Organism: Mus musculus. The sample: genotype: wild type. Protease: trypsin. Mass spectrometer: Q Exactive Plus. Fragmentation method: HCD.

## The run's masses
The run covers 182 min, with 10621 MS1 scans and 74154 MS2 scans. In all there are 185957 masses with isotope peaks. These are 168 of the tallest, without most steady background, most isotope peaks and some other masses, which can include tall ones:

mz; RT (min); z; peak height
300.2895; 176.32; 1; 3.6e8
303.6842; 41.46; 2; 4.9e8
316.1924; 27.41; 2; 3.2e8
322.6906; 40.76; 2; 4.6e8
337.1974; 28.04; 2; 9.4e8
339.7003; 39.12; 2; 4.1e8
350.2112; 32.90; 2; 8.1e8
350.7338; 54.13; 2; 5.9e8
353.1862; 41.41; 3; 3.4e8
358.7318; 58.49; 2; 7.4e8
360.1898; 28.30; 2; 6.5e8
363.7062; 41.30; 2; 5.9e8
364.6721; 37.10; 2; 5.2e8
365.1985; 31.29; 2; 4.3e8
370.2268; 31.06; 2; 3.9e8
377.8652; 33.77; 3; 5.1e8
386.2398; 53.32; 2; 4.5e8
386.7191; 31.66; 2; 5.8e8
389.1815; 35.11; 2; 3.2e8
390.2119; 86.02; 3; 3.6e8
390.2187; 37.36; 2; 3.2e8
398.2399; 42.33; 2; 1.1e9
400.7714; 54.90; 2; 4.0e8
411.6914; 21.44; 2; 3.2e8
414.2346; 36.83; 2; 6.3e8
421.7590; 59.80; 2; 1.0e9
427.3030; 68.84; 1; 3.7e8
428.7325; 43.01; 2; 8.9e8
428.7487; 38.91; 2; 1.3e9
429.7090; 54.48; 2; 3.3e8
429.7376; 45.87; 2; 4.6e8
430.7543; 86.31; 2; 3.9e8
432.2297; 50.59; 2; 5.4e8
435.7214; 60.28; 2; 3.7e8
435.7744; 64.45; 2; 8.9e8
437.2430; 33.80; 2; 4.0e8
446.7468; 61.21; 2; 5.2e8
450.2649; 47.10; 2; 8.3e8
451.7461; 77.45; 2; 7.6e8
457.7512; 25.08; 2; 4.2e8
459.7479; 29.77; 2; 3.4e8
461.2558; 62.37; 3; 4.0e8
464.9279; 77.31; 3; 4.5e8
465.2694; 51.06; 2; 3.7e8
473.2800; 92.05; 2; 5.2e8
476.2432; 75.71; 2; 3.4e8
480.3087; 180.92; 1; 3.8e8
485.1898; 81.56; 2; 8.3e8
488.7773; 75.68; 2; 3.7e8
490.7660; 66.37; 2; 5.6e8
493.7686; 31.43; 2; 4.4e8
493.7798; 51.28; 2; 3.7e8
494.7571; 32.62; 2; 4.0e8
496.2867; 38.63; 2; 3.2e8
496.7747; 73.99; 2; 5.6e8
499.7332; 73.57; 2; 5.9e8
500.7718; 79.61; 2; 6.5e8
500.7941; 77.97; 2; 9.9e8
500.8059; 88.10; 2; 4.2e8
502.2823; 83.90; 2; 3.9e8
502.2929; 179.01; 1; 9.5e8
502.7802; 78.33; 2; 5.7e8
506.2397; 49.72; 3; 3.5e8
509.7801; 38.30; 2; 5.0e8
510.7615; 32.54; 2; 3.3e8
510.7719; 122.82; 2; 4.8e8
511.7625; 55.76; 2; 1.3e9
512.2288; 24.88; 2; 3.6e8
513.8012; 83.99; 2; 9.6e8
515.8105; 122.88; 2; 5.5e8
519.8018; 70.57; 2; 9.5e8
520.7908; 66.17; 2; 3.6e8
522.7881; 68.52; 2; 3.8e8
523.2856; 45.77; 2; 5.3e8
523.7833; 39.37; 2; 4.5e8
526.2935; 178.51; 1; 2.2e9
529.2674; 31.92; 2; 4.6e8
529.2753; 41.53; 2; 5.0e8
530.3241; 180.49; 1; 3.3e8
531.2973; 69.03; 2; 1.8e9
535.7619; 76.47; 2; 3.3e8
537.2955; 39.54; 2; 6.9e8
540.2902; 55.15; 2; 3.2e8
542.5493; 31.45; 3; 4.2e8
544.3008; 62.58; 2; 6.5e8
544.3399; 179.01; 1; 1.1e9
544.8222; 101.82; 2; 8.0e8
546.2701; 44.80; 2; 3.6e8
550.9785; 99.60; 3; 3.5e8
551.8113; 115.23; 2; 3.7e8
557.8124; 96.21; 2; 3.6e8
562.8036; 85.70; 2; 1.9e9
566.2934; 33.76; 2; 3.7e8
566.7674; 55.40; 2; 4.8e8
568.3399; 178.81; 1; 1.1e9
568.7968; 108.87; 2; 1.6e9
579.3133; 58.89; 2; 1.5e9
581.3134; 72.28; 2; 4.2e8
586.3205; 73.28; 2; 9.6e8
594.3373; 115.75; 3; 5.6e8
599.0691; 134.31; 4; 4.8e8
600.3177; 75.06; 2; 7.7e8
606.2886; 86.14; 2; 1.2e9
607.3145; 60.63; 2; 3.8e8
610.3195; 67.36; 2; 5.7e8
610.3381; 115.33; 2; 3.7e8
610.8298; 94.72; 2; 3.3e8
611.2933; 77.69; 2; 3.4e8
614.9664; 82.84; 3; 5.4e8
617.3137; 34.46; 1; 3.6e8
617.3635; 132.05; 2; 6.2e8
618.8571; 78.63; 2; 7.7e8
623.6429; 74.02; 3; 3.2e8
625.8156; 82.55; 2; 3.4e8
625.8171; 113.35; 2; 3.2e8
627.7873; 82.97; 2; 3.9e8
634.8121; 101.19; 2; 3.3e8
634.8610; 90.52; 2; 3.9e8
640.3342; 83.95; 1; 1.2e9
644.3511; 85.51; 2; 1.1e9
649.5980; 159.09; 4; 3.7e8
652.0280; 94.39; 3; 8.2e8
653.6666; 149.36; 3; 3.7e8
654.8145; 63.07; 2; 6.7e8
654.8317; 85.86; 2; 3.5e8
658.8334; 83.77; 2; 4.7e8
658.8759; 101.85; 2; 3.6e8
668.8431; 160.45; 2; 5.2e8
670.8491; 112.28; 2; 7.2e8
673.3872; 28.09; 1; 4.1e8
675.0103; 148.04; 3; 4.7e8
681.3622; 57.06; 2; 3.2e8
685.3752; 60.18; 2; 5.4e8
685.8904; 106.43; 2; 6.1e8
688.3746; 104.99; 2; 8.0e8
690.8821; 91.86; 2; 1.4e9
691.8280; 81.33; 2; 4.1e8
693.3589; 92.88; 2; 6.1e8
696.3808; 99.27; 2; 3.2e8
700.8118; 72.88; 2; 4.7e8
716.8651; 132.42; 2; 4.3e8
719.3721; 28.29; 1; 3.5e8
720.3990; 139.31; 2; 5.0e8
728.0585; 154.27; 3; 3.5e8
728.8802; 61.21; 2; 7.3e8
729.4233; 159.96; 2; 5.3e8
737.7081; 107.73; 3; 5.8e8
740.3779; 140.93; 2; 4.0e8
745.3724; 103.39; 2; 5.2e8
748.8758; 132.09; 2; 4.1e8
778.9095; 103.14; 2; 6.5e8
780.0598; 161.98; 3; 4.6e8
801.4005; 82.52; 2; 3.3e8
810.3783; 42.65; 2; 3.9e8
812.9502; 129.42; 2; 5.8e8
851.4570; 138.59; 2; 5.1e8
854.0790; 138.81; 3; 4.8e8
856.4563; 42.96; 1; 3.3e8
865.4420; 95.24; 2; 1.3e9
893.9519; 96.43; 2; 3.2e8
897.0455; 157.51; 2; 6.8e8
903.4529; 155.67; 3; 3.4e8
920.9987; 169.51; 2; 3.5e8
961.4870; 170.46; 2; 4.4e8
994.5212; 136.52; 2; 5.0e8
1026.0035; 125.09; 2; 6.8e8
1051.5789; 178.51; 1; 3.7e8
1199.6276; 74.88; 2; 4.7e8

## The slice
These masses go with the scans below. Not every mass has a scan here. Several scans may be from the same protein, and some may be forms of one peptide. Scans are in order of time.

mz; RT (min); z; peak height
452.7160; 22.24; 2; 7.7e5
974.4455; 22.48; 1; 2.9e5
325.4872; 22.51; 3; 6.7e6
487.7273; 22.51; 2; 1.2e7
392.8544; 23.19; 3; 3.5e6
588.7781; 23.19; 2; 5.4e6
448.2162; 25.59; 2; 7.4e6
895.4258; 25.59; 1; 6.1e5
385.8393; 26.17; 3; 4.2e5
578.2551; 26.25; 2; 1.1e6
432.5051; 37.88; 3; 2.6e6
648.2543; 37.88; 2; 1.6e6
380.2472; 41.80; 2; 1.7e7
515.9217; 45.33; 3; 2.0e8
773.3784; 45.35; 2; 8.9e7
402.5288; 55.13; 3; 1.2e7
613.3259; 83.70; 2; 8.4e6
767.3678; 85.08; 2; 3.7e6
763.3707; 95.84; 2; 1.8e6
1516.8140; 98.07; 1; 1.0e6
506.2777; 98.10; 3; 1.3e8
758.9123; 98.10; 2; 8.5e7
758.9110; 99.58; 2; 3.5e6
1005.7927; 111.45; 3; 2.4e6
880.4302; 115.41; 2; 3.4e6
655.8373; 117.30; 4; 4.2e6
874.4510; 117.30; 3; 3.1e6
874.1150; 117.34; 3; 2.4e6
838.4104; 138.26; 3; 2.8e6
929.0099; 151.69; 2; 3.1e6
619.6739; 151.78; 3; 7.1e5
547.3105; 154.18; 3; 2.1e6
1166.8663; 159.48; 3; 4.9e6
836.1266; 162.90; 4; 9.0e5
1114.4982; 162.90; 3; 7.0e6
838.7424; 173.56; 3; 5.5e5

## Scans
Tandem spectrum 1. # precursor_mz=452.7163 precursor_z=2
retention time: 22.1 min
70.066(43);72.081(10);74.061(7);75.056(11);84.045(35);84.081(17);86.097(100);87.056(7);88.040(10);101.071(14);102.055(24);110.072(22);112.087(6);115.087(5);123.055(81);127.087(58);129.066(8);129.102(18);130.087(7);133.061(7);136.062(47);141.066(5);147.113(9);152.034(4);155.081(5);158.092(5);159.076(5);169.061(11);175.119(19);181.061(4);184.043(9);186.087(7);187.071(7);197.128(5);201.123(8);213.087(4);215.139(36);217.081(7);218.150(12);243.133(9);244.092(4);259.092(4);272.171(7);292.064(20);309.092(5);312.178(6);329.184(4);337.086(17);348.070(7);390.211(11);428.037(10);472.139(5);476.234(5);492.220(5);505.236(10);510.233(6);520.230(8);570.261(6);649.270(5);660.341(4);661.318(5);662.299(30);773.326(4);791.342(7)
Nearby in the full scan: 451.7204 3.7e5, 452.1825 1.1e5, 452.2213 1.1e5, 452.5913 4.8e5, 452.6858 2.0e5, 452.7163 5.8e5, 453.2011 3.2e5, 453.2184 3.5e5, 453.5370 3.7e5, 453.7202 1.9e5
Fragment annotation: {"imm E-H2O": 84.045, "imm K-NH3": 84.081, "imm L/I": 86.097, "imm E": 102.055, "y1-H2O": 129.102, "y1-NH3": 130.087, "y1": 147.113, "y2-NH3": 201.123, "a2": 215.139, "y2": 218.150, "b2": 243.133, "y3-H2O": 329.184, "y4": 476.234, "y6": 662.299, "y7-H2O": 773.326, "y7": 791.342}
Best match: LEGEEEAK
Assignment confidence: very strong
Close rivals: none in contention
Source protein: Ryanodine receptor 2 (Ryr2, E9Q401)

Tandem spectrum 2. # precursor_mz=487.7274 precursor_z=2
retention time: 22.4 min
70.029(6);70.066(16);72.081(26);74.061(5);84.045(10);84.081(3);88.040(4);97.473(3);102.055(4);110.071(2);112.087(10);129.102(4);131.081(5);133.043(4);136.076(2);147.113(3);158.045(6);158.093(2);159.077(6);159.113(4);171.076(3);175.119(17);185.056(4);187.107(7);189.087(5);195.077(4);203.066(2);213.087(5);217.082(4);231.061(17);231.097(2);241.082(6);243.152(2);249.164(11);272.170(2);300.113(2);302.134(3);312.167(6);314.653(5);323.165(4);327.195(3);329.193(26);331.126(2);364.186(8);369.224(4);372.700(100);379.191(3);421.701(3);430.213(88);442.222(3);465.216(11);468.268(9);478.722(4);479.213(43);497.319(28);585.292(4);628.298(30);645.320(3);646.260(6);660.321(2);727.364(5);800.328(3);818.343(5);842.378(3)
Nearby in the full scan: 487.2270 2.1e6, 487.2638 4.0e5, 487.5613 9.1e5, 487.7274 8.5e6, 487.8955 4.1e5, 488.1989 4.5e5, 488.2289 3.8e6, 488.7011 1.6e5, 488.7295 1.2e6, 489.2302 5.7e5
Fragment annotation: {"imm P": 70.066, "imm V": 72.081, "a1": 88.040, "imm R-NH3": 112.087, "imm C(cam)": 133.043, "y1-NH3": 158.093, "y1": 175.119, "a2": 203.066, "b2": 231.061, "y4++": 243.152, "a3": 302.134, "y3-NH3": 312.167, "y5-NH3++": 314.653, "y5++": 323.165, "y3": 329.193, "y6-NH3++": 364.186, "y6++": 372.700, "y7-NH3++": 421.701, "y7++": 430.213, "y4-NH3": 468.268, "parent-H2O++": 478.722, "parent-NH3++": 479.213, "y5-NH3": 628.298, "y5": 645.320, "b5": 646.260, "y6-NH3": 727.364, "b7": 800.328}
Best match: N(deam)DVC(cam)RPGR
Assignment confidence: very strong
Close rivals: none in contention
Source protein: Sodium/potassium-transporting ATPase subunit beta-2 (Atp1b2, P14231)

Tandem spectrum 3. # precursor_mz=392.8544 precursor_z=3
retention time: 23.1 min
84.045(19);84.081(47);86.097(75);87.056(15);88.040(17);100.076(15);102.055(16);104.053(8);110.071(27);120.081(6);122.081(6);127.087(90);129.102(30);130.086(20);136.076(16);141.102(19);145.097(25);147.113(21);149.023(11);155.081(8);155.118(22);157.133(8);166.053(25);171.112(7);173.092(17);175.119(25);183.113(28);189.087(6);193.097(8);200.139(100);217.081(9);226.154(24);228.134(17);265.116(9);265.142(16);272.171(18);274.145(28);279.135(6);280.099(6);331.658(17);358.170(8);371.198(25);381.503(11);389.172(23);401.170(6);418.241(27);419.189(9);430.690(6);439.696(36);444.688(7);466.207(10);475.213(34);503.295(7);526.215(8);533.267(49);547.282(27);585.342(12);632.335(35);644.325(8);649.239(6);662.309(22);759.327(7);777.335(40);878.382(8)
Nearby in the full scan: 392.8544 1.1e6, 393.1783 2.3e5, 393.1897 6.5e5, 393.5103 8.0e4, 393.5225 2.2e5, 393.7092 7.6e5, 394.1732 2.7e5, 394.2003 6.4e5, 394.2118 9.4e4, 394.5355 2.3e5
Fragment annotation: {"imm E-H2O": 84.045, "imm K-NH3": 84.081, "imm L/I": 86.097, "a1": 87.056, "imm D": 88.040, "imm E": 102.055, "y1-H2O": 129.102, "y1-NH3": 130.086, "int(AT-CO)": 145.097, "y1": 147.113, "int(AT-H2O)": 155.081, "int(AT)": 173.092, "int(TD-CO)": 189.087, "a2": 200.139, "int(TD)": 217.081, "b2": 228.134, "y4-H2O++": 265.142, "y4++": 274.145, "y5++": 331.658, "y6++": 389.172, "y3": 418.241, "y7-H2O++": 430.690, "y7++": 439.696, "y8-H2O++": 466.207, "y8++": 475.213, "y4": 547.282, "y5": 662.309, "y6": 777.335, "y7": 878.382}
Best match: NIATDDERDK
Assignment confidence: very strong
Close rivals: none in contention
Source protein: Sodium/potassium-transporting ATPase subunit beta-2 (Atp1b2, P14231)

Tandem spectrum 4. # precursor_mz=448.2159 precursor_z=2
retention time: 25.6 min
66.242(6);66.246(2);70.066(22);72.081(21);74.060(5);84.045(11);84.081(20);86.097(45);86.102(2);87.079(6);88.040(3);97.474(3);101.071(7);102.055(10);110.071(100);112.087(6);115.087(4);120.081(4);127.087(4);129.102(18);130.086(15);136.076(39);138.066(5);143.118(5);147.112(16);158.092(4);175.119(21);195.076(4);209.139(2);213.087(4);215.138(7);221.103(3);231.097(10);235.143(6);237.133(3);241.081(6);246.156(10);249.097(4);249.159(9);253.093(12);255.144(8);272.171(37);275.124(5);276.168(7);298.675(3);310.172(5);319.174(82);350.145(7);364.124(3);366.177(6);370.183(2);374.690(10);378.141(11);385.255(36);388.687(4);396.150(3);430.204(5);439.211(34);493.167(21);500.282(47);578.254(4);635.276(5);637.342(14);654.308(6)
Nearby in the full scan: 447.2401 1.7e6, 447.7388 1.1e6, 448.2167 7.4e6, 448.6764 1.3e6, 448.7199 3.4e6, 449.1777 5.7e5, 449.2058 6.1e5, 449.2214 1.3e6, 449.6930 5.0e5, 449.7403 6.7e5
Fragment annotation: {"imm P": 70.066, "imm E-H2O": 84.045, "imm L/I": 86.097, "imm D": 88.040, "a1": 102.055, "imm H": 110.071, "imm R-NH3": 112.087, "y1-NH3": 158.092, "y1": 175.119, "a2": 231.097, "b2-H2O": 241.081, "int(HD)": 253.093, "y2-NH3": 255.144, "y2": 272.171, "y5-H2O++": 310.172, "y5++": 319.174, "int(HDI)": 366.177, "y6-H2O++": 374.690, "b3-H2O": 378.141, "y3": 385.255, "b3": 396.150, "parent-H2O++": 439.211, "b4-H2O": 493.167, "y4": 500.282, "y5": 637.342}
Best match: EEHDIPR
Assignment confidence: very strong
Close rivals: none in contention
Source protein: Inorganic pyrophosphatase 2, mitochondrial (Ppa2, Q91VM9)

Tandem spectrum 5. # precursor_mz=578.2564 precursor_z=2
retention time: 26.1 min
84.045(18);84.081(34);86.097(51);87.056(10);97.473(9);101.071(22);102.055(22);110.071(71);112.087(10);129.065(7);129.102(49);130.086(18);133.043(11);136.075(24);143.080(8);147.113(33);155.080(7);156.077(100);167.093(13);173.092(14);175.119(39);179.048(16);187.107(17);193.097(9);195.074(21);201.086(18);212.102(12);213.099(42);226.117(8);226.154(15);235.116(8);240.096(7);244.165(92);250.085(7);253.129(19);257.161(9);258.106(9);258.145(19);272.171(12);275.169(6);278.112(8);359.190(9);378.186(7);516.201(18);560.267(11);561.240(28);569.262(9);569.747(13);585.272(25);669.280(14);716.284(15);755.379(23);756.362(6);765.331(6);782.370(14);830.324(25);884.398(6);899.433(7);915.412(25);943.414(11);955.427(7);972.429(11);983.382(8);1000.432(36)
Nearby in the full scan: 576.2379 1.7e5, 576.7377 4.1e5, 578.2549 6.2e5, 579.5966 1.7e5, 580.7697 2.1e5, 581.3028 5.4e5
Fragment annotation: {"imm E-H2O": 84.045, "imm L/I": 86.097, "imm N": 87.056, "imm E": 102.055, "imm H": 110.071, "imm R-NH3": 112.087, "y1": 156.077, "y2": 213.099, "b4": 516.201, "y5": 569.262, "parent-NH3++": 569.747, "b6": 716.284, "b7": 830.324, "a8": 915.412, "b8": 943.414, "b9": 1000.432}
Best match: RDEDAENLGH
Assignment confidence: very strong
Close rivals: none in contention
Source protein: Sodium/potassium-transporting ATPase subunit beta-2 (Atp1b2, P14231)

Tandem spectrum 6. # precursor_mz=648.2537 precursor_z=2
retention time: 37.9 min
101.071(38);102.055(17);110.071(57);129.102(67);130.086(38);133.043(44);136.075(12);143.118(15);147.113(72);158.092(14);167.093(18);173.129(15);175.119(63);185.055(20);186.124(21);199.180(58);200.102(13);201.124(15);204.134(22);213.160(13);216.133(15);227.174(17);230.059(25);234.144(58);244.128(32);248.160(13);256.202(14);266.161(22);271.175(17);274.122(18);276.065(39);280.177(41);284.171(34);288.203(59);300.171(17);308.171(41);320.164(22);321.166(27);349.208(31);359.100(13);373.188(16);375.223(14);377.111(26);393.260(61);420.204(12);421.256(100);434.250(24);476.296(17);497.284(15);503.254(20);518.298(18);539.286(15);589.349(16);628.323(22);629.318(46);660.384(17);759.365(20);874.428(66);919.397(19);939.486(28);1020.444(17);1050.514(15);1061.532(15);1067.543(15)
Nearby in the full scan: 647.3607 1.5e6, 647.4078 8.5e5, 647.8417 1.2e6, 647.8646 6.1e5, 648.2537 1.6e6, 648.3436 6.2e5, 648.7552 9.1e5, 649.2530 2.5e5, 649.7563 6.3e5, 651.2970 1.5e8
Fragment annotation: {"imm H": 110.071, "y1-H2O": 129.102, "y1-NH3": 130.086, "a1": 133.043, "y1": 147.113, "y2-H2O": 266.161, "b2": 276.065, "y2": 284.171, "b3-H2O": 359.100, "b3": 377.111, "y4": 497.284, "y5": 628.323, "y6": 759.365, "y7": 919.397, "y8": 1020.444}
Best match: C(cam)DTC(cam)MMNVHK
Assignment confidence: very strong
Close rivals: none in contention
Source protein: Protein kinase C beta type (Prkcb, P68404)

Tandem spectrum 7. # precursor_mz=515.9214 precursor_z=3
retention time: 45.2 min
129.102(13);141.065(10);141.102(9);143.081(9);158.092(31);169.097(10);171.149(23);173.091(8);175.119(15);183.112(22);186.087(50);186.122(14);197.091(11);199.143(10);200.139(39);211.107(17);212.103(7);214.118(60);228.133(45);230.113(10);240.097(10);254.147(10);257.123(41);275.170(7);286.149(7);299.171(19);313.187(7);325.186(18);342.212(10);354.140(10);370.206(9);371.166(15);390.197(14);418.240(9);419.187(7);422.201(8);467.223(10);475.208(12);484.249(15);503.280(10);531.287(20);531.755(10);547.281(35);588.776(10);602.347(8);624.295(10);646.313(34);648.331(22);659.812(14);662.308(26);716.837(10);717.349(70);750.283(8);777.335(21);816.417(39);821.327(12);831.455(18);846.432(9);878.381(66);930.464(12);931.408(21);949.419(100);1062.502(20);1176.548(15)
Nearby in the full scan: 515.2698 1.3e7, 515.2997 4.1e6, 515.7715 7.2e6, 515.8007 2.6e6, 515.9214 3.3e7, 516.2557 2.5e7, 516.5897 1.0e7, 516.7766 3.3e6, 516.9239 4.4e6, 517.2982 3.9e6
Against scan 3, the neutral mass is about 369.20 Da heavier. Recurring here: scan 3's y3, y4, y5, y6, y7 and y8++. Moved by the same mass, divided by the ion's charge: scan 3's y7++ to 624.295 (y11++ here).
Fragment annotation: {"y1-H2O": 129.102, "int(AA)": 143.081, "int(NA-CO)": 158.092, "int(AT)": 173.091, "int(NA)": 186.087, "a2": 200.139, "b2-NH3": 211.107, "b2": 228.133, "int(NAA)": 257.123, "int(ER)": 286.149, "b3": 299.171, "a4": 342.212, "b4": 370.206, "int(NAAN)": 371.166, "y3": 418.240, "b5-NH3": 467.223, "y8++": 475.208, "b5": 484.249, "y9++": 531.755, "y4": 547.281, "y10++": 588.776, "y11++": 624.295, "y12++": 659.812, "y5": 662.308, "y13++": 716.837, "y6": 777.335, "y7": 878.381, "y8-H2O": 931.408, "y8": 949.419, "y9": 1062.502, "y10": 1176.548}
Best match: INAANIATDDERDK
Assignment confidence: very strong
Close rivals: none in contention
Source protein: Sodium/potassium-transporting ATPase subunit beta-2 (Atp1b2, P14231)
Apparently also in the isolation window: VNVADEVQR [z=2] - y1 175.119, b2 214.118, b3 313.187, y4 531.287, y5 646.313, y6 717.349, y7 816.417, y8 930.464

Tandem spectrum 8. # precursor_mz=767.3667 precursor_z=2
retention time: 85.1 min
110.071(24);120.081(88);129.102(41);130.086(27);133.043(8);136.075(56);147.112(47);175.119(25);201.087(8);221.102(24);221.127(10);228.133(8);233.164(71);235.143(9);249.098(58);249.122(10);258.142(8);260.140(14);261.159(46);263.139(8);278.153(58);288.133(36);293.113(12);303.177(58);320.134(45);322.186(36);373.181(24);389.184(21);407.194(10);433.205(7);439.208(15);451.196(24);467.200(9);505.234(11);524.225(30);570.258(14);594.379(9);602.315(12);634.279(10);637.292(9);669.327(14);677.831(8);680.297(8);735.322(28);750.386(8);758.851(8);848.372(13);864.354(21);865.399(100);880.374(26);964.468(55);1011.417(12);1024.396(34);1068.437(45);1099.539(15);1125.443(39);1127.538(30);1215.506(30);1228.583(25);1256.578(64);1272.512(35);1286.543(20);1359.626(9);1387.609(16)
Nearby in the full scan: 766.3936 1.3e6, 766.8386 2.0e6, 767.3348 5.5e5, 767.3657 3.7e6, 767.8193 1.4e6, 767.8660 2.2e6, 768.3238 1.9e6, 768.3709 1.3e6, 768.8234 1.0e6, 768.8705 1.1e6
Fragment annotation: {"y1-H2O": 129.102, "y1-NH3": 130.086, "imm Y": 136.075, "y1": 147.112, "y2-H2O": 260.140, "y2": 278.153, "b3": 373.181, "y3-H2O": 389.184, "y3": 407.194, "b7++": 433.205, "y4": 570.258, "b5": 637.292, "y5": 669.327, "parent-NH3++": 758.851, "b7-NH3": 848.372, "b7": 865.399, "b8": 964.468, "a9": 1099.539, "b9": 1127.538, "a10": 1228.583, "b10": 1256.578, "a11": 1359.626, "b11": 1387.609}
Best match: RTN(deam)YTIDVYEMK
Assignment confidence: very strong
Close rivals: none in contention
Source protein: Glutamate receptor 3 (Gria3, Q9Z2W9)

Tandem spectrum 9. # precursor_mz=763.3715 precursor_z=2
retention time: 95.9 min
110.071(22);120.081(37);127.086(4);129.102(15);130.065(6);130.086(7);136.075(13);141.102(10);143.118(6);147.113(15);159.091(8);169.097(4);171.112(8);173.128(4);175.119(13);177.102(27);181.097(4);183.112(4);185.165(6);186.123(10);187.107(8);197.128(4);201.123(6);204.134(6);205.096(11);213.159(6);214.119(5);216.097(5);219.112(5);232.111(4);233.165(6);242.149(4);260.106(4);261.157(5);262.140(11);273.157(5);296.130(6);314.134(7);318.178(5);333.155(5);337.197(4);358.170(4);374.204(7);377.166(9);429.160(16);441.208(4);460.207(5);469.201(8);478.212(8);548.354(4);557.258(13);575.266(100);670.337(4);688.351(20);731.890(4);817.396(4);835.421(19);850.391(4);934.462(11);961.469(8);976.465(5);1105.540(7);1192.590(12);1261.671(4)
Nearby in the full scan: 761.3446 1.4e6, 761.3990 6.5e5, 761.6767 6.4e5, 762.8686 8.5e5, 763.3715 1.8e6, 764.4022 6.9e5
Fragment annotation: {"imm F": 120.081, "y1-H2O": 129.102, "y1-NH3": 130.086, "y1": 147.113, "a2": 177.102, "int(NV-CO)": 186.123, "b2": 205.096, "int(NV)": 214.119, "int(QS)": 216.097, "int(FL-CO)": 233.165, "int(FL)": 261.157, "y2": 262.140, "int(PTD)": 314.134, "b3": 333.155, "int(SGNV)": 358.170, "y3": 377.166, "int(PTDD)": 429.160, "y4-H2O": 460.207, "y4": 478.212, "y5-H2O": 557.258, "y5": 575.266, "y6-H2O": 670.337, "y6": 688.351, "y7": 835.421, "y11": 1192.590}
Best match: GFQSGNVFLPTDDK selected as M+1
Assignment confidence: very strong
Close rivals: none in contention
Source protein: aldose reductase (Akr1b10, Q8BIV6)

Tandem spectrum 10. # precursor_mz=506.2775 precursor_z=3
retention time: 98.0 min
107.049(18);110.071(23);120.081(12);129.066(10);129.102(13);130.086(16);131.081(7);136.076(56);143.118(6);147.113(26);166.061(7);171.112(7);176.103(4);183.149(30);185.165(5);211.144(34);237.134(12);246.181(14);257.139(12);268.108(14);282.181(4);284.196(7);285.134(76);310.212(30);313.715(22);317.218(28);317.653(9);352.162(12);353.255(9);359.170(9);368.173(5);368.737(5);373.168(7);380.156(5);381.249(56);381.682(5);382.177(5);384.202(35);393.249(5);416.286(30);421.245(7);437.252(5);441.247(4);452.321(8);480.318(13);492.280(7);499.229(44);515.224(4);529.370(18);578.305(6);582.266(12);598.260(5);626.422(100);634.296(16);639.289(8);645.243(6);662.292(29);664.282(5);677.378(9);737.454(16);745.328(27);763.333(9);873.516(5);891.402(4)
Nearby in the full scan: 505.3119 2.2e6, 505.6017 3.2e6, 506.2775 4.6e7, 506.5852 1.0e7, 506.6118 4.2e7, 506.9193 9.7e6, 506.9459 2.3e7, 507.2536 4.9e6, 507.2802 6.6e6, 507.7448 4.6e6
Fragment annotation: {"imm H": 110.071, "imm F": 120.081, "y1-H2O": 129.102, "y1-NH3": 130.086, "imm Y": 136.076, "int(VA-CO)": 143.118, "y1": 147.113, "int(VA)": 171.112, "int(PL-CO)": 183.149, "int(PL)": 211.144, "int(HV)": 237.134, "y2": 246.181, "a2": 257.139, "int(LVA)": 284.196, "b2": 285.134, "int(PLV)": 310.212, "y6++": 313.715, "y3": 317.218, "int(HVN(deam))": 352.162, "b6-H2O++": 373.168, "int(PLVA)": 381.249, "b6++": 382.177, "b3": 384.202, "y4": 416.286, "int(PLVAV)": 480.318, "b4": 499.229, "int(HVN(deam)Y)": 515.224, "y5": 529.370, "y6": 626.422, "a5": 634.296, "b5": 662.292, "y7-NH3": 737.454, "b6-H2O": 745.328, "b6": 763.333, "b7": 891.402}
Best match: FHVN(deam)YTQPLVAVK
Assignment confidence: very strong
Close rivals: none in contention
Source protein: Sodium/potassium-transporting ATPase subunit beta-2 (Atp1b2, P14231)

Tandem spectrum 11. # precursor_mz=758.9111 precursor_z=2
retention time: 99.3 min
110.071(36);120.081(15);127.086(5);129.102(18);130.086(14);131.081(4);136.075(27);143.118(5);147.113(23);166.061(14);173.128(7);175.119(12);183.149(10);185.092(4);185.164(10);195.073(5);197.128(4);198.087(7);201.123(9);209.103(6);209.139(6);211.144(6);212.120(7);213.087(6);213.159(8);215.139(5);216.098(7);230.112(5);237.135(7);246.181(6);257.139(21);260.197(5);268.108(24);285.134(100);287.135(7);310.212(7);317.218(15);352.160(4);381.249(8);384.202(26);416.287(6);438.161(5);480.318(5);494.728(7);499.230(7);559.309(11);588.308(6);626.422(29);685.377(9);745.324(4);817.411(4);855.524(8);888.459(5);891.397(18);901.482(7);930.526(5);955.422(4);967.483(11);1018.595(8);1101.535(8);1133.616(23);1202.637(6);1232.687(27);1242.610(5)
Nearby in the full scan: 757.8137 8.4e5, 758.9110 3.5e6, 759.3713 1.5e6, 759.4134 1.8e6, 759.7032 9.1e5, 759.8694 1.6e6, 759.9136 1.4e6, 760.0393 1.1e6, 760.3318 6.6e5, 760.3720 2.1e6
Same neutral mass as scan 10, at another charge. Recurring here: scan 10's b3, b4, b7, y1, y2, y3, y4 and y6.
Fragment annotation: {"imm H": 110.071, "imm F": 120.081, "y1-H2O": 129.102, "y1-NH3": 130.086, "imm Y": 136.075, "y1": 147.113, "int(PL-CO)": 183.149, "int(LV-CO)": 185.164, "int(HV-CO)": 209.139, "int(PL)": 211.144, "int(LV)": 213.159, "int(TQ)": 230.112, "int(HV)": 237.135, "y2": 246.181, "a2": 257.139, "b2": 285.134, "int(PLV)": 310.212, "y3": 317.218, "int(HVN(deam))": 352.160, "int(PLVA)": 381.249, "b3": 384.202, "y4": 416.287, "int(PLVAV)": 480.318, "b8++": 494.728, "b4": 499.230, "y6": 626.422, "y12++": 685.377, "b6-H2O": 745.324, "y8": 855.524, "b7": 891.397, "y9": 1018.595, "b9": 1101.535, "y10": 1133.616, "y11": 1232.687}
Best match: FHVN(deam)YTQPLVAVK
Assignment confidence: very strong
Close rivals: none in contention
Source protein: Sodium/potassium-transporting ATPase subunit beta-2 (Atp1b2, P14231)

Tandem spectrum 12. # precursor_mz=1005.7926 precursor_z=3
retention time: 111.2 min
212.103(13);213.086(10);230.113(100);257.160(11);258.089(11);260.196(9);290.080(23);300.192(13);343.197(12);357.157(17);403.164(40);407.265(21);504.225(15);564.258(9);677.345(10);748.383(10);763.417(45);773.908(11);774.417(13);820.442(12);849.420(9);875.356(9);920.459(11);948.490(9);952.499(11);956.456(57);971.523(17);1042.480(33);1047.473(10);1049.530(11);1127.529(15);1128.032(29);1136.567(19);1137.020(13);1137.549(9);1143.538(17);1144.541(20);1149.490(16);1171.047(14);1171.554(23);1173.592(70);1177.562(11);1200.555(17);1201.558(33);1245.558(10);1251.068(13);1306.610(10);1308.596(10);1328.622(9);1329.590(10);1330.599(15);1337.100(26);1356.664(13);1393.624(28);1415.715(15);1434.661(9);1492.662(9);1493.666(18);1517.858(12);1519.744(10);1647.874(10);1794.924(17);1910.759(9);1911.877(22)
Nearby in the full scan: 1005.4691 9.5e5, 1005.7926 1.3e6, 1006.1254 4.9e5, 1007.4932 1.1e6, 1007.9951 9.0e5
Fragment annotation: {"b2-H2O": 212.103, "b2-NH3": 213.086, "b2": 230.113, "int(PC(cam))": 258.089, "y2": 260.196, "b3": 343.197, "int(PC(cam)V)": 357.157, "y3": 407.265, "int(PC(cam)VF)": 504.225, "y6": 763.417, "y8": 948.490, "y16++": 956.456, "y18++": 1042.480, "y9": 1049.530, "y20++": 1127.529, "y20++ isotope": 1128.032, "y10": 1136.567, "y21++": 1171.047, "y21++ isotope": 1171.554, "y22++": 1251.068, "y23++": 1308.596, "y24++": 1337.100, "y12": 1356.664, "y25++": 1393.624, "y13": 1519.744, "y16": 1911.877}
Best match: TQLGDC(cam)SGIGDPTH(cam)YGYSTGQPC(cam)VFIK
Assignment confidence: moderate
Close rivals: none in contention
Source protein: Sodium/potassium-transporting ATPase subunit beta-2 (Atp1b2, P14231), if the peptide is right

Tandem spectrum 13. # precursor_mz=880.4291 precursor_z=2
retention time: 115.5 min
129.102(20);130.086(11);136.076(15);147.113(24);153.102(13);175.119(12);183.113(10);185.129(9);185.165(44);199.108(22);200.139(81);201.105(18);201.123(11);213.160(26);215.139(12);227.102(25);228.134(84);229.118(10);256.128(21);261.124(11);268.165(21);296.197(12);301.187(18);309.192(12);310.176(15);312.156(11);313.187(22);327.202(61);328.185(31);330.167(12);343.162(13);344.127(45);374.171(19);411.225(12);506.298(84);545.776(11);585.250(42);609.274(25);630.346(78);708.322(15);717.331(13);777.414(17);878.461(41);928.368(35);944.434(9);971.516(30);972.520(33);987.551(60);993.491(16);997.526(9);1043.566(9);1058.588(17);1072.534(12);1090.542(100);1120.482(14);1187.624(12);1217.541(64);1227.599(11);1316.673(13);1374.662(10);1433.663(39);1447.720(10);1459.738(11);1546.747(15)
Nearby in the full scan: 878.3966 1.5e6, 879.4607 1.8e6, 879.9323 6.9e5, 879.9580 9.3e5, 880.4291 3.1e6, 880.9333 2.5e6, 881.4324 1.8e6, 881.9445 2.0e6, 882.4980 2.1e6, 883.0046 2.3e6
Fragment annotation: {"y1-H2O": 129.102, "y1-NH3": 130.086, "imm Y": 136.076, "y1": 147.113, "a2": 200.139, "b2": 228.134, "b3-H2O": 309.192, "b3-NH3": 310.176, "b3": 327.202, "int(PMD)": 344.127, "y4": 506.298, "y10++": 545.776, "int(PN(deam)GLSD)": 585.250, "y13-H2O++": 708.322, "y13++": 717.331, "y8": 878.461, "y9": 993.491, "y10-H2O": 1072.534, "y10": 1090.542, "y13": 1433.663}
Best match: NLVPMDPN(deam)GLSDPYVK
Assignment confidence: strong
Close rivals: none in contention
Source protein: Protein kinase C beta type (Prkcb, P68404)

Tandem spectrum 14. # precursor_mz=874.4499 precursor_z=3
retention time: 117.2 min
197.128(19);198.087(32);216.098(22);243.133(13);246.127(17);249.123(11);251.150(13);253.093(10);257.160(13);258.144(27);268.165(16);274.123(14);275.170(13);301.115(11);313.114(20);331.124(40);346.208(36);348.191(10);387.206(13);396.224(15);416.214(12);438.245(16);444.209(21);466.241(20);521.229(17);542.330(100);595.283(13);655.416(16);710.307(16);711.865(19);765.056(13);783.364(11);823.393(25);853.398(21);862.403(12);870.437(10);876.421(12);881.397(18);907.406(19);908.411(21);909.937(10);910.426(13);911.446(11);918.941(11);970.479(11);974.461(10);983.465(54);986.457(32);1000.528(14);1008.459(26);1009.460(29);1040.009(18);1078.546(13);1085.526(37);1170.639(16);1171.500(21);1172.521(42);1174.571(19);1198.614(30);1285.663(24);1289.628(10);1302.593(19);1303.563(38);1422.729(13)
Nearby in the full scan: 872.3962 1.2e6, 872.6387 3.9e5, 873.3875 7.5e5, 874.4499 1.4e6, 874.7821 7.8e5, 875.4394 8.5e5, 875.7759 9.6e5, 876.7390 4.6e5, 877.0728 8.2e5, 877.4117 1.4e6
Fragment annotation: {"int(PV)": 197.128, "b3-H2O": 198.087, "b3": 216.098, "int(LE)": 243.133, "int(LH)": 251.150, "int(HD)": 253.093, "y2-H2O": 257.160, "y2-NH3": 258.144, "int(PVA)": 268.165, "y2": 275.170, "y3": 346.208, "int(PVAQ)": 396.224, "a5": 438.245, "b5": 466.241, "y5": 542.330, "b6": 595.283, "y6": 655.416, "b7": 710.307, "y13++": 711.865, "b14++": 783.364, "b8": 823.393, "b16-H2O++": 853.398, "b16++": 862.403, "b17-H2O++": 909.937, "b17-NH3++": 910.426, "b17++": 918.941, "b18-H2O++": 974.461, "b18++": 983.465, "b9": 986.457, "b19++": 1040.009, "b10": 1085.526, "y11": 1170.639, "b11": 1198.614, "y12": 1285.663, "y13": 1422.729}
Best match: GSALHEDIYVLHDN(deam)GTLEIPVAQK selected as M+1
Assignment confidence: strong
Close rivals: none in contention
Source protein: Neuronal cell adhesion molecule (Nrcam, Q810U4)

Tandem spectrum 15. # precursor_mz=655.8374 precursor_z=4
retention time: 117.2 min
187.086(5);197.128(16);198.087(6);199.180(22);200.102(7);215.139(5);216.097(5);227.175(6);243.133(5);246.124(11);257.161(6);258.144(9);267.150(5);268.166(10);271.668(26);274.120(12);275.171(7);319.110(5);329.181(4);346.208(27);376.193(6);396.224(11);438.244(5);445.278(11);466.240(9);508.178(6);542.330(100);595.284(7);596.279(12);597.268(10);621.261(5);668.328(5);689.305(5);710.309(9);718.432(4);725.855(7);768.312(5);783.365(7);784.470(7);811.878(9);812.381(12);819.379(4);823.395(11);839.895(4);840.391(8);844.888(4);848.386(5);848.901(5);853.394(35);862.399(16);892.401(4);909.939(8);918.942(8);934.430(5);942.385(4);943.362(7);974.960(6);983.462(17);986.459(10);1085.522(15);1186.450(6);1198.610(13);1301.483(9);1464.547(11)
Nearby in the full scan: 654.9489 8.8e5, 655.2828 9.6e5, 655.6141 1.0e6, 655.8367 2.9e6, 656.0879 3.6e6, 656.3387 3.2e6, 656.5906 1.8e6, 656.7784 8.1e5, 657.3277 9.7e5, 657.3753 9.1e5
Fragment annotation: {"int(PV)": 197.128, "b3-H2O": 198.087, "int(AQ)": 200.102, "int(TL)": 215.139, "b3": 216.097, "int(LE)": 243.133, "y2-H2O": 257.161, "y2-NH3": 258.144, "int(PVA)": 268.166, "y5++": 271.668, "y2": 275.171, "b4": 329.181, "y3": 346.208, "int(PVAQ)": 396.224, "a5": 438.244, "y4": 445.278, "b5": 466.240, "y5": 542.330, "b6": 595.284, "b7": 710.309, "b13++": 725.855, "b14++": 783.365, "b15++": 811.878, "b15++ isotope": 812.381, "b8": 823.395, "b16-H2O++": 853.394, "b16++": 862.399, "b17-H2O++": 909.939, "b17++": 918.942, "b18++": 983.462, "b9": 986.459, "b10": 1085.522, "b11": 1198.610}
Best match: GSALHEDIYVLHDN(deam)GTLEIPVAQK
Assignment confidence: very strong
Close rivals: none in contention
Source protein: Neuronal cell adhesion molecule (Nrcam, Q810U4)

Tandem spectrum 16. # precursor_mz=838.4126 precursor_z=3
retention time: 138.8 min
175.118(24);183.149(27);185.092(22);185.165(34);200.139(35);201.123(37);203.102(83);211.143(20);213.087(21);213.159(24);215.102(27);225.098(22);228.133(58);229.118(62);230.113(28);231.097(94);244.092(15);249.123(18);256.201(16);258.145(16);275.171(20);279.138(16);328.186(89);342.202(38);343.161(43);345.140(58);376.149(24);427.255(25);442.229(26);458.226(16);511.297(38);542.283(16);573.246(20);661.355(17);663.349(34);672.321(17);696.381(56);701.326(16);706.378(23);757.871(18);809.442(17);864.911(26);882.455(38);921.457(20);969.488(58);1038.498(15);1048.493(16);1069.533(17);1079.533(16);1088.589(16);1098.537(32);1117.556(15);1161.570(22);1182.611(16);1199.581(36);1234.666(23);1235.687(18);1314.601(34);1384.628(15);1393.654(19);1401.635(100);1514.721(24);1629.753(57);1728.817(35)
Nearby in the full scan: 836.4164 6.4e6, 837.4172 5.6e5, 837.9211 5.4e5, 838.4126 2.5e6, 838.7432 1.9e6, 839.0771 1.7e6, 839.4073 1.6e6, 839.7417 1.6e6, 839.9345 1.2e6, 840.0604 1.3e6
Fragment annotation: {"int(VI-CO)": 185.165, "int(NL-CO)": 200.139, "int(IS)": 201.123, "a2": 203.102, "b2-H2O": 213.087, "int(VI)": 213.159, "int(DV)": 215.102, "int(NL)": 228.133, "int(LD)": 229.118, "b2": 231.097, "int(EN)": 244.092, "y2-NH3": 258.145, "y2": 275.171, "int(LDV)": 328.186, "int(NLD)": 343.161, "b3": 345.140, "int(DVIV)": 427.255, "int(NLDV)": 442.229, "b4": 458.226, "y4": 511.297, "b5": 573.246, "b6": 672.321, "y6": 696.381, "y12++": 701.326, "y13++": 757.871, "y15++": 864.911, "y7": 882.455, "y16++": 921.457, "y8": 969.488, "y9": 1098.537, "y10": 1199.581, "y11": 1314.601, "y12-NH3": 1384.628, "y12": 1401.635, "y13": 1514.721, "y14": 1629.753, "y15": 1728.817}
Best match: TENLDVIVN(deam)ISDTESWGQHVQK
Assignment confidence: very strong
Close rivals: none in contention
Source protein: Sodium/potassium-transporting ATPase subunit beta-2 (Atp1b2, P14231)

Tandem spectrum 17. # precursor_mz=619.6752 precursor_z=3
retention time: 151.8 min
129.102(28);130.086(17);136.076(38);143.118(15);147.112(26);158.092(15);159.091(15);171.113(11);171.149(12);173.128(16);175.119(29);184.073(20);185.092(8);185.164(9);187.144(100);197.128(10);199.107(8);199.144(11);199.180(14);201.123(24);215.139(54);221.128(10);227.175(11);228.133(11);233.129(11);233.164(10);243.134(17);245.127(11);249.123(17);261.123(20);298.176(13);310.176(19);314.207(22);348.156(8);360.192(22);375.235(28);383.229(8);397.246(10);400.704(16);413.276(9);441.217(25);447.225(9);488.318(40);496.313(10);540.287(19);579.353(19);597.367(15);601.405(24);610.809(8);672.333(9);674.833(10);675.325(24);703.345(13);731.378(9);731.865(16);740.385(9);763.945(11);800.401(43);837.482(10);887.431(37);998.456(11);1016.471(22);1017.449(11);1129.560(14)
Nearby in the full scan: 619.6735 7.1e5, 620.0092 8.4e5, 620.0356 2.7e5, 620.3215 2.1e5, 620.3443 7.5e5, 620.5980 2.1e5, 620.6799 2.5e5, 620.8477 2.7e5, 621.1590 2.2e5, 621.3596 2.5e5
Fragment annotation: {"y1-H2O": 129.102, "y1-NH3": 130.086, "imm Y": 136.076, "y1": 147.112, "int(VV-CO)": 171.149, "int(VT-CO)": 173.128, "int(SP)": 185.092, "a2": 187.144, "b2-H2O": 197.128, "int(VV)": 199.144, "int(IL-CO)": 199.180, "int(VT)": 201.123, "b2": 215.139, "int(IL)": 227.175, "int(PY-CO)": 233.129, "int(LE)": 243.134, "int(PY)": 261.123, "y2": 310.176, "b3": 314.207, "int(SPY)": 348.156, "int(PYV)": 360.192, "y6++": 400.704, "b4": 413.276, "y3": 441.217, "int(SPYV)": 447.225, "b5-H2O": 496.313, "y4": 540.287, "b6-H2O": 597.367, "y5": 703.345, "y6": 800.401, "y7": 887.431, "y8-H2O": 998.456, "y8": 1016.471, "y9": 1129.560}
Best match: TIVVTTILESPYVMYK
Assignment confidence: very strong
Close rivals: none in contention
Source protein: Glutamate receptor 3 (Gria3, Q9Z2W9)

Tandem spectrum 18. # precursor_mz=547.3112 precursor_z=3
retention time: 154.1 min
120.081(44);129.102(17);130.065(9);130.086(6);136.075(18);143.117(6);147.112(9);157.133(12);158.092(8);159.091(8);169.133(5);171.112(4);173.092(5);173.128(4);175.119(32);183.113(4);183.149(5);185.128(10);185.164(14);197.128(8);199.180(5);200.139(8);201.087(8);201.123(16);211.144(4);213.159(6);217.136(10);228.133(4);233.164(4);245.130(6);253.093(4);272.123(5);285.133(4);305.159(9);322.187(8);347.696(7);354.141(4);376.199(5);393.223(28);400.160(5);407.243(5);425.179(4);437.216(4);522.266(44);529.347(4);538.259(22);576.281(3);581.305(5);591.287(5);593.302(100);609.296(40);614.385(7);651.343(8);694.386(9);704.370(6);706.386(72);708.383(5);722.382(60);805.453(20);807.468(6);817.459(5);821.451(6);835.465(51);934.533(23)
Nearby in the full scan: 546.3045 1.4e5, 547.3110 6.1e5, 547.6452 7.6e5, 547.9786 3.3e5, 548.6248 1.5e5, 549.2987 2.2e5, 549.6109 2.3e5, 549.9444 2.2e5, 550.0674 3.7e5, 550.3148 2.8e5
Fragment annotation: {"imm F": 120.081, "a2": 157.133, "y1-NH3": 158.092, "int(AE-CO)": 173.092, "y1": 175.119, "b2": 185.128, "int(LV-CO)": 185.164, "int(AE)": 201.087, "int(LV)": 213.159, "int(HD)": 253.093, "int(AEA)": 272.123, "y2": 322.187, "int(THD)": 354.141, "y3-NH3": 376.199, "y3": 393.223, "int(THDA)": 425.179, "int(HDAI)": 437.216, "y4": 522.266, "b5": 538.259, "y5-NH3": 576.281, "a6": 581.305, "b6-H2O": 591.287, "y5": 593.302, "b6": 609.296, "a7": 694.386, "b7-H2O": 704.370, "y6": 706.386, "b7": 722.382, "y7": 805.453, "a8": 807.468, "b8-H2O": 817.459, "b8": 835.465, "b9": 934.533}
Best match: ALTHDAILVIAEAFR
Assignment confidence: very strong
Close rivals: none in contention
Source protein: Glutamate receptor 3 (Gria3, Q9Z2W9)

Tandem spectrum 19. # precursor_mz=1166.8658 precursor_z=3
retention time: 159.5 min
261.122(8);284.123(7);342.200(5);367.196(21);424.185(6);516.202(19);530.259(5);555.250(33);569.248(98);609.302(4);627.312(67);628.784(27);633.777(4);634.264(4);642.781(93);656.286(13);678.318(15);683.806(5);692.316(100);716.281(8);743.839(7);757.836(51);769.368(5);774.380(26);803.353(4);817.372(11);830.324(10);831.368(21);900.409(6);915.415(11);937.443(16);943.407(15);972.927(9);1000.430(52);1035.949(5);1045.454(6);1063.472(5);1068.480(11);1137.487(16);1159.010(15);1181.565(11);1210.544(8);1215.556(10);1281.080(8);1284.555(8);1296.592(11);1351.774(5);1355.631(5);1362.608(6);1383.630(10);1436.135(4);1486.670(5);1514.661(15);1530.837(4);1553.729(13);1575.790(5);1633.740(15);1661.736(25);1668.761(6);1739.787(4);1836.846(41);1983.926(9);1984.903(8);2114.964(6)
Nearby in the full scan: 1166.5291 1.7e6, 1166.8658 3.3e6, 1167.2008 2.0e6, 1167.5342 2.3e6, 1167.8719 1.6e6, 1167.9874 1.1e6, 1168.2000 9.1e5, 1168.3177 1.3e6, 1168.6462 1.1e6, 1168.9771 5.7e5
Fragment annotation: {"int(PY)": 261.122, "int(PAN(deam))": 284.123, "int(IDL)": 342.200, "y3": 367.196, "int(PYY)": 424.185, "b4": 516.202, "y4": 530.259, "b10++": 569.248, "y5": 627.312, "b11-H2O++": 633.777, "b11-NH3++": 634.264, "b11++": 642.781, "b12-NH3++": 683.806, "b12++": 692.316, "b6": 716.281, "b13++": 757.836, "y6": 774.380, "b7": 830.324, "b14++": 831.368, "b16++": 915.415, "y7": 937.443, "b8": 943.407, "b17++": 972.927, "b9": 1000.430, "b19-H2O++": 1035.949, "y8": 1068.480, "b10": 1137.487, "b21++": 1159.010, "y9": 1181.565, "b22++": 1215.556, "b23++": 1281.080, "b11": 1284.555, "y10": 1296.592, "a12": 1355.631, "b24++": 1362.608, "b12": 1383.630, "b25++": 1436.135, "a13": 1486.670, "b13": 1514.661, "y13": 1553.729, "a14": 1633.740, "b14": 1661.736, "y14": 1668.761, "y15": 1739.787, "y16": 1836.846, "y17": 1983.926, "y18": 2114.964}
Best match: RDEDAENLGHFVMFPAN(deam)GSIDLMYFPYYGK selected as M+1
Assignment confidence: strong
Close rivals: none in contention
Source protein: Sodium/potassium-transporting ATPase subunit beta-2 (Atp1b2, P14231)

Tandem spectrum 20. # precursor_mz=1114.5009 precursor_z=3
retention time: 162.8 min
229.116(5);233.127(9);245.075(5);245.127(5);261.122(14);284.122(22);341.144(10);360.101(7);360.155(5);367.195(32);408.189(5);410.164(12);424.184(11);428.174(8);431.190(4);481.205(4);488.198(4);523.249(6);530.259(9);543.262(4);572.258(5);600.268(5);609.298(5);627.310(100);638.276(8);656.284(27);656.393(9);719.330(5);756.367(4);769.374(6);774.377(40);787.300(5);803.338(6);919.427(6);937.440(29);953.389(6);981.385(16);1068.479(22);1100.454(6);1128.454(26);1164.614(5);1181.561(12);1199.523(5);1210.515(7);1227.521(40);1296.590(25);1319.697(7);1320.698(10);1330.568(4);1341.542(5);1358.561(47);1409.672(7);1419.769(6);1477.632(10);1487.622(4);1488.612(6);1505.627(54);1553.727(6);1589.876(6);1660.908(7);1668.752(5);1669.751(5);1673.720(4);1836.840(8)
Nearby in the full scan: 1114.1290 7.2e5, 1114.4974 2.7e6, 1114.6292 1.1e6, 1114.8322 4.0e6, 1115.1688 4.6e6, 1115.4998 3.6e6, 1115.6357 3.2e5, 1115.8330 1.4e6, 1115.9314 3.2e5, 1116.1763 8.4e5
Fragment annotation: {"int(ID)": 229.116, "int(PY-CO)": 233.127, "b2": 245.075, "int(FP)": 245.127, "int(PY)": 261.122, "int(PAN(deam))": 284.122, "int(PAN(deam)G)": 341.144, "b3": 360.101, "int(DLM)": 360.155, "y3": 367.195, "int(LMY)": 408.189, "int(PYY)": 424.184, "int(PAN(deam)GS)": 428.174, "int(FPAN(deam))": 431.190, "int(PYYG)": 481.205, "y4": 530.259, "y5": 627.310, "y6": 774.377, "b7": 787.300, "y7": 937.440, "a9": 953.389, "b9": 981.385, "y8": 1068.479, "a10": 1100.454, "b10": 1128.454, "y9": 1181.561, "a11": 1199.523, "b11": 1227.521, "y10": 1296.590, "a12": 1330.568, "b12-NH3": 1341.542, "b12": 1358.561, "y11": 1409.672, "a13": 1477.632, "b13-H2O": 1487.622, "b13-NH3": 1488.612, "b13": 1505.627, "y13": 1553.727, "y14": 1668.752, "y14 isotope": 1669.751, "b15": 1673.720, "y16": 1836.840}
Best match: DEDAENLGHFVMFPAN(deam)GSIDLMYFPYYGK
Assignment confidence: very strong
Close rivals: none in contention
Source protein: Sodium/potassium-transporting ATPase subunit beta-2 (Atp1b2, P14231)

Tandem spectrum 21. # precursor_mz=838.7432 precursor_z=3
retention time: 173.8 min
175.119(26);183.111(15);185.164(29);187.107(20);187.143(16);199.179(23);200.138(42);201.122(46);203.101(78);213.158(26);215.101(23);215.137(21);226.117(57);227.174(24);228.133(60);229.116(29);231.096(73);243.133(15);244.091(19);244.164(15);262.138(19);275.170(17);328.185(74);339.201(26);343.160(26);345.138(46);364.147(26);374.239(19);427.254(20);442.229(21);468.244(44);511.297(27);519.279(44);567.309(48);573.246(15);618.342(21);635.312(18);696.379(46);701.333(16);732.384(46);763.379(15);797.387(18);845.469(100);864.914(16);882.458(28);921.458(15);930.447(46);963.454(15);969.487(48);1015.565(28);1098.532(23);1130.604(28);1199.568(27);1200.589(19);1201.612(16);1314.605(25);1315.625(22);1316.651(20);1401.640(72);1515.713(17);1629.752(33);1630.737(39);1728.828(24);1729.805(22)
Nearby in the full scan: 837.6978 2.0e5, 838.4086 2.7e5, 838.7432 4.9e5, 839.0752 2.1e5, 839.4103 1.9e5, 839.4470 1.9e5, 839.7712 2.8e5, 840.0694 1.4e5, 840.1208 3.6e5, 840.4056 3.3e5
Fragment annotation: {"a2": 203.101, "b2": 231.096, "y2": 275.170, "int(LDV)": 328.185, "int(NLD)": 343.160, "b3": 345.138, "y3": 374.239, "int(DVIV)": 427.254, "int(NLDV)": 442.229, "y4": 511.297, "b5": 573.246, "y6": 696.379, "y12++": 701.333, "y15++": 864.914, "y7": 882.458, "y16++": 921.458, "y8": 969.487, "y9": 1098.532, "y10": 1199.568, "y11": 1314.605, "y12": 1401.640, "y14": 1629.752, "y15": 1728.828}
Best match: TENLDVIVN(deam)ISDTESWGQHVQK selected as M+1
Assignment confidence: strong
Close rivals: none in contention
Source protein: Sodium/potassium-transporting ATPase subunit beta-2 (Atp1b2, P14231)

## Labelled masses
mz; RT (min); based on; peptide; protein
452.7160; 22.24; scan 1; LEGEEEAK; Ryr2
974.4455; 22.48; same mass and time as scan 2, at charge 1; N(deam)DVC(cam)RPGR; Atp1b2
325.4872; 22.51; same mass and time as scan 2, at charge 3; N(deam)DVC(cam)RPGR; Atp1b2
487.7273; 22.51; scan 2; N(deam)DVC(cam)RPGR; Atp1b2
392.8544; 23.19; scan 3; NIATDDERDK; Atp1b2
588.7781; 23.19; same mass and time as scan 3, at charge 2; NIATDDERDK; Atp1b2
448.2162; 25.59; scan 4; EEHDIPR; Ppa2
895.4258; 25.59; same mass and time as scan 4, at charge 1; EEHDIPR; Ppa2
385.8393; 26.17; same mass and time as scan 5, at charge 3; RDEDAENLGH; Atp1b2
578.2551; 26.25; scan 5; RDEDAENLGH; Atp1b2
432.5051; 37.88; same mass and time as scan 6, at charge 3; C(cam)DTC(cam)MMNVHK; Prkcb
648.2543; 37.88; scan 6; C(cam)DTC(cam)MMNVHK; Prkcb
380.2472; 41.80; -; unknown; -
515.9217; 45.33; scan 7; INAANIATDDERDK; Atp1b2
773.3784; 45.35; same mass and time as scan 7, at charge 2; INAANIATDDERDK; Atp1b2
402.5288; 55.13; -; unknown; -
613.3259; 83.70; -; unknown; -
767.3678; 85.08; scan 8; RTN(deam)YTIDVYEMK; Gria3
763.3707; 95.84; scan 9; GFQSGNVFLPTDDK selected as M+1; Akr1b10
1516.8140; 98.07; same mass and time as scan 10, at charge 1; FHVN(deam)YTQPLVAVK; Atp1b2
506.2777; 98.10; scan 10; FHVN(deam)YTQPLVAVK; Atp1b2
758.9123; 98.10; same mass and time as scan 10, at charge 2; FHVN(deam)YTQPLVAVK; Atp1b2
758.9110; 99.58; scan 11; FHVN(deam)YTQPLVAVK; Atp1b2
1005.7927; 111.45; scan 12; TQLGDC(cam)SGIGDPTH(cam)YGYSTGQPC(cam)VFIK (uncertain); Atp1b2, if the peptide is right
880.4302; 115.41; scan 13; NLVPMDPN(deam)GLSDPYVK; Prkcb
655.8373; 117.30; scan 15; GSALHEDIYVLHDN(deam)GTLEIPVAQK; Nrcam
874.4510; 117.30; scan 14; GSALHEDIYVLHDN(deam)GTLEIPVAQK selected as M+1; Nrcam
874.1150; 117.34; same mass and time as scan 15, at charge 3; GSALHEDIYVLHDN(deam)GTLEIPVAQK; Nrcam
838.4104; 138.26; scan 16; TENLDVIVN(deam)ISDTESWGQHVQK; Atp1b2
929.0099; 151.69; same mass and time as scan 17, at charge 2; TIVVTTILESPYVMYK; Gria3
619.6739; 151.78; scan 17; TIVVTTILESPYVMYK; Gria3
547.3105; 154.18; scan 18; ALTHDAILVIAEAFR; Gria3
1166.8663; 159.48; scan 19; RDEDAENLGHFVMFPAN(deam)GSIDLMYFPYYGK selected as M+1; Atp1b2
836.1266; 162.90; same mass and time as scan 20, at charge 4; DEDAENLGHFVMFPAN(deam)GSIDLMYFPYYGK; Atp1b2
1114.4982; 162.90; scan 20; DEDAENLGHFVMFPAN(deam)GSIDLMYFPYYGK; Atp1b2
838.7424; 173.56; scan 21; TENLDVIVN(deam)ISDTESWGQHVQK selected as M+1; Atp1b2

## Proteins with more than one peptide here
- Scans 2, 3, 5, 7, 10, 11, 16, 19, 20 and 21: 8 peptides of Sodium/potassium-transporting ATPase subunit beta-2 (Atp1b2, P14231). These scans cover residues 88-109, 126-133, 204-233, 235-247 and 263-276 of its 290 residues. Scan 12 may belong here too.
- Scans 6 and 13: 2 peptides of Protein kinase C beta type (Prkcb, P68404). These scans cover residues 132-141 and 182-197 of its 671 residues.
- Scans 8, 17 and 18: 3 peptides of Glutamate receptor 3 (Gria3, Q9Z2W9). These scans cover residues 302-316, 372-383 and 418-433 of its 888 residues.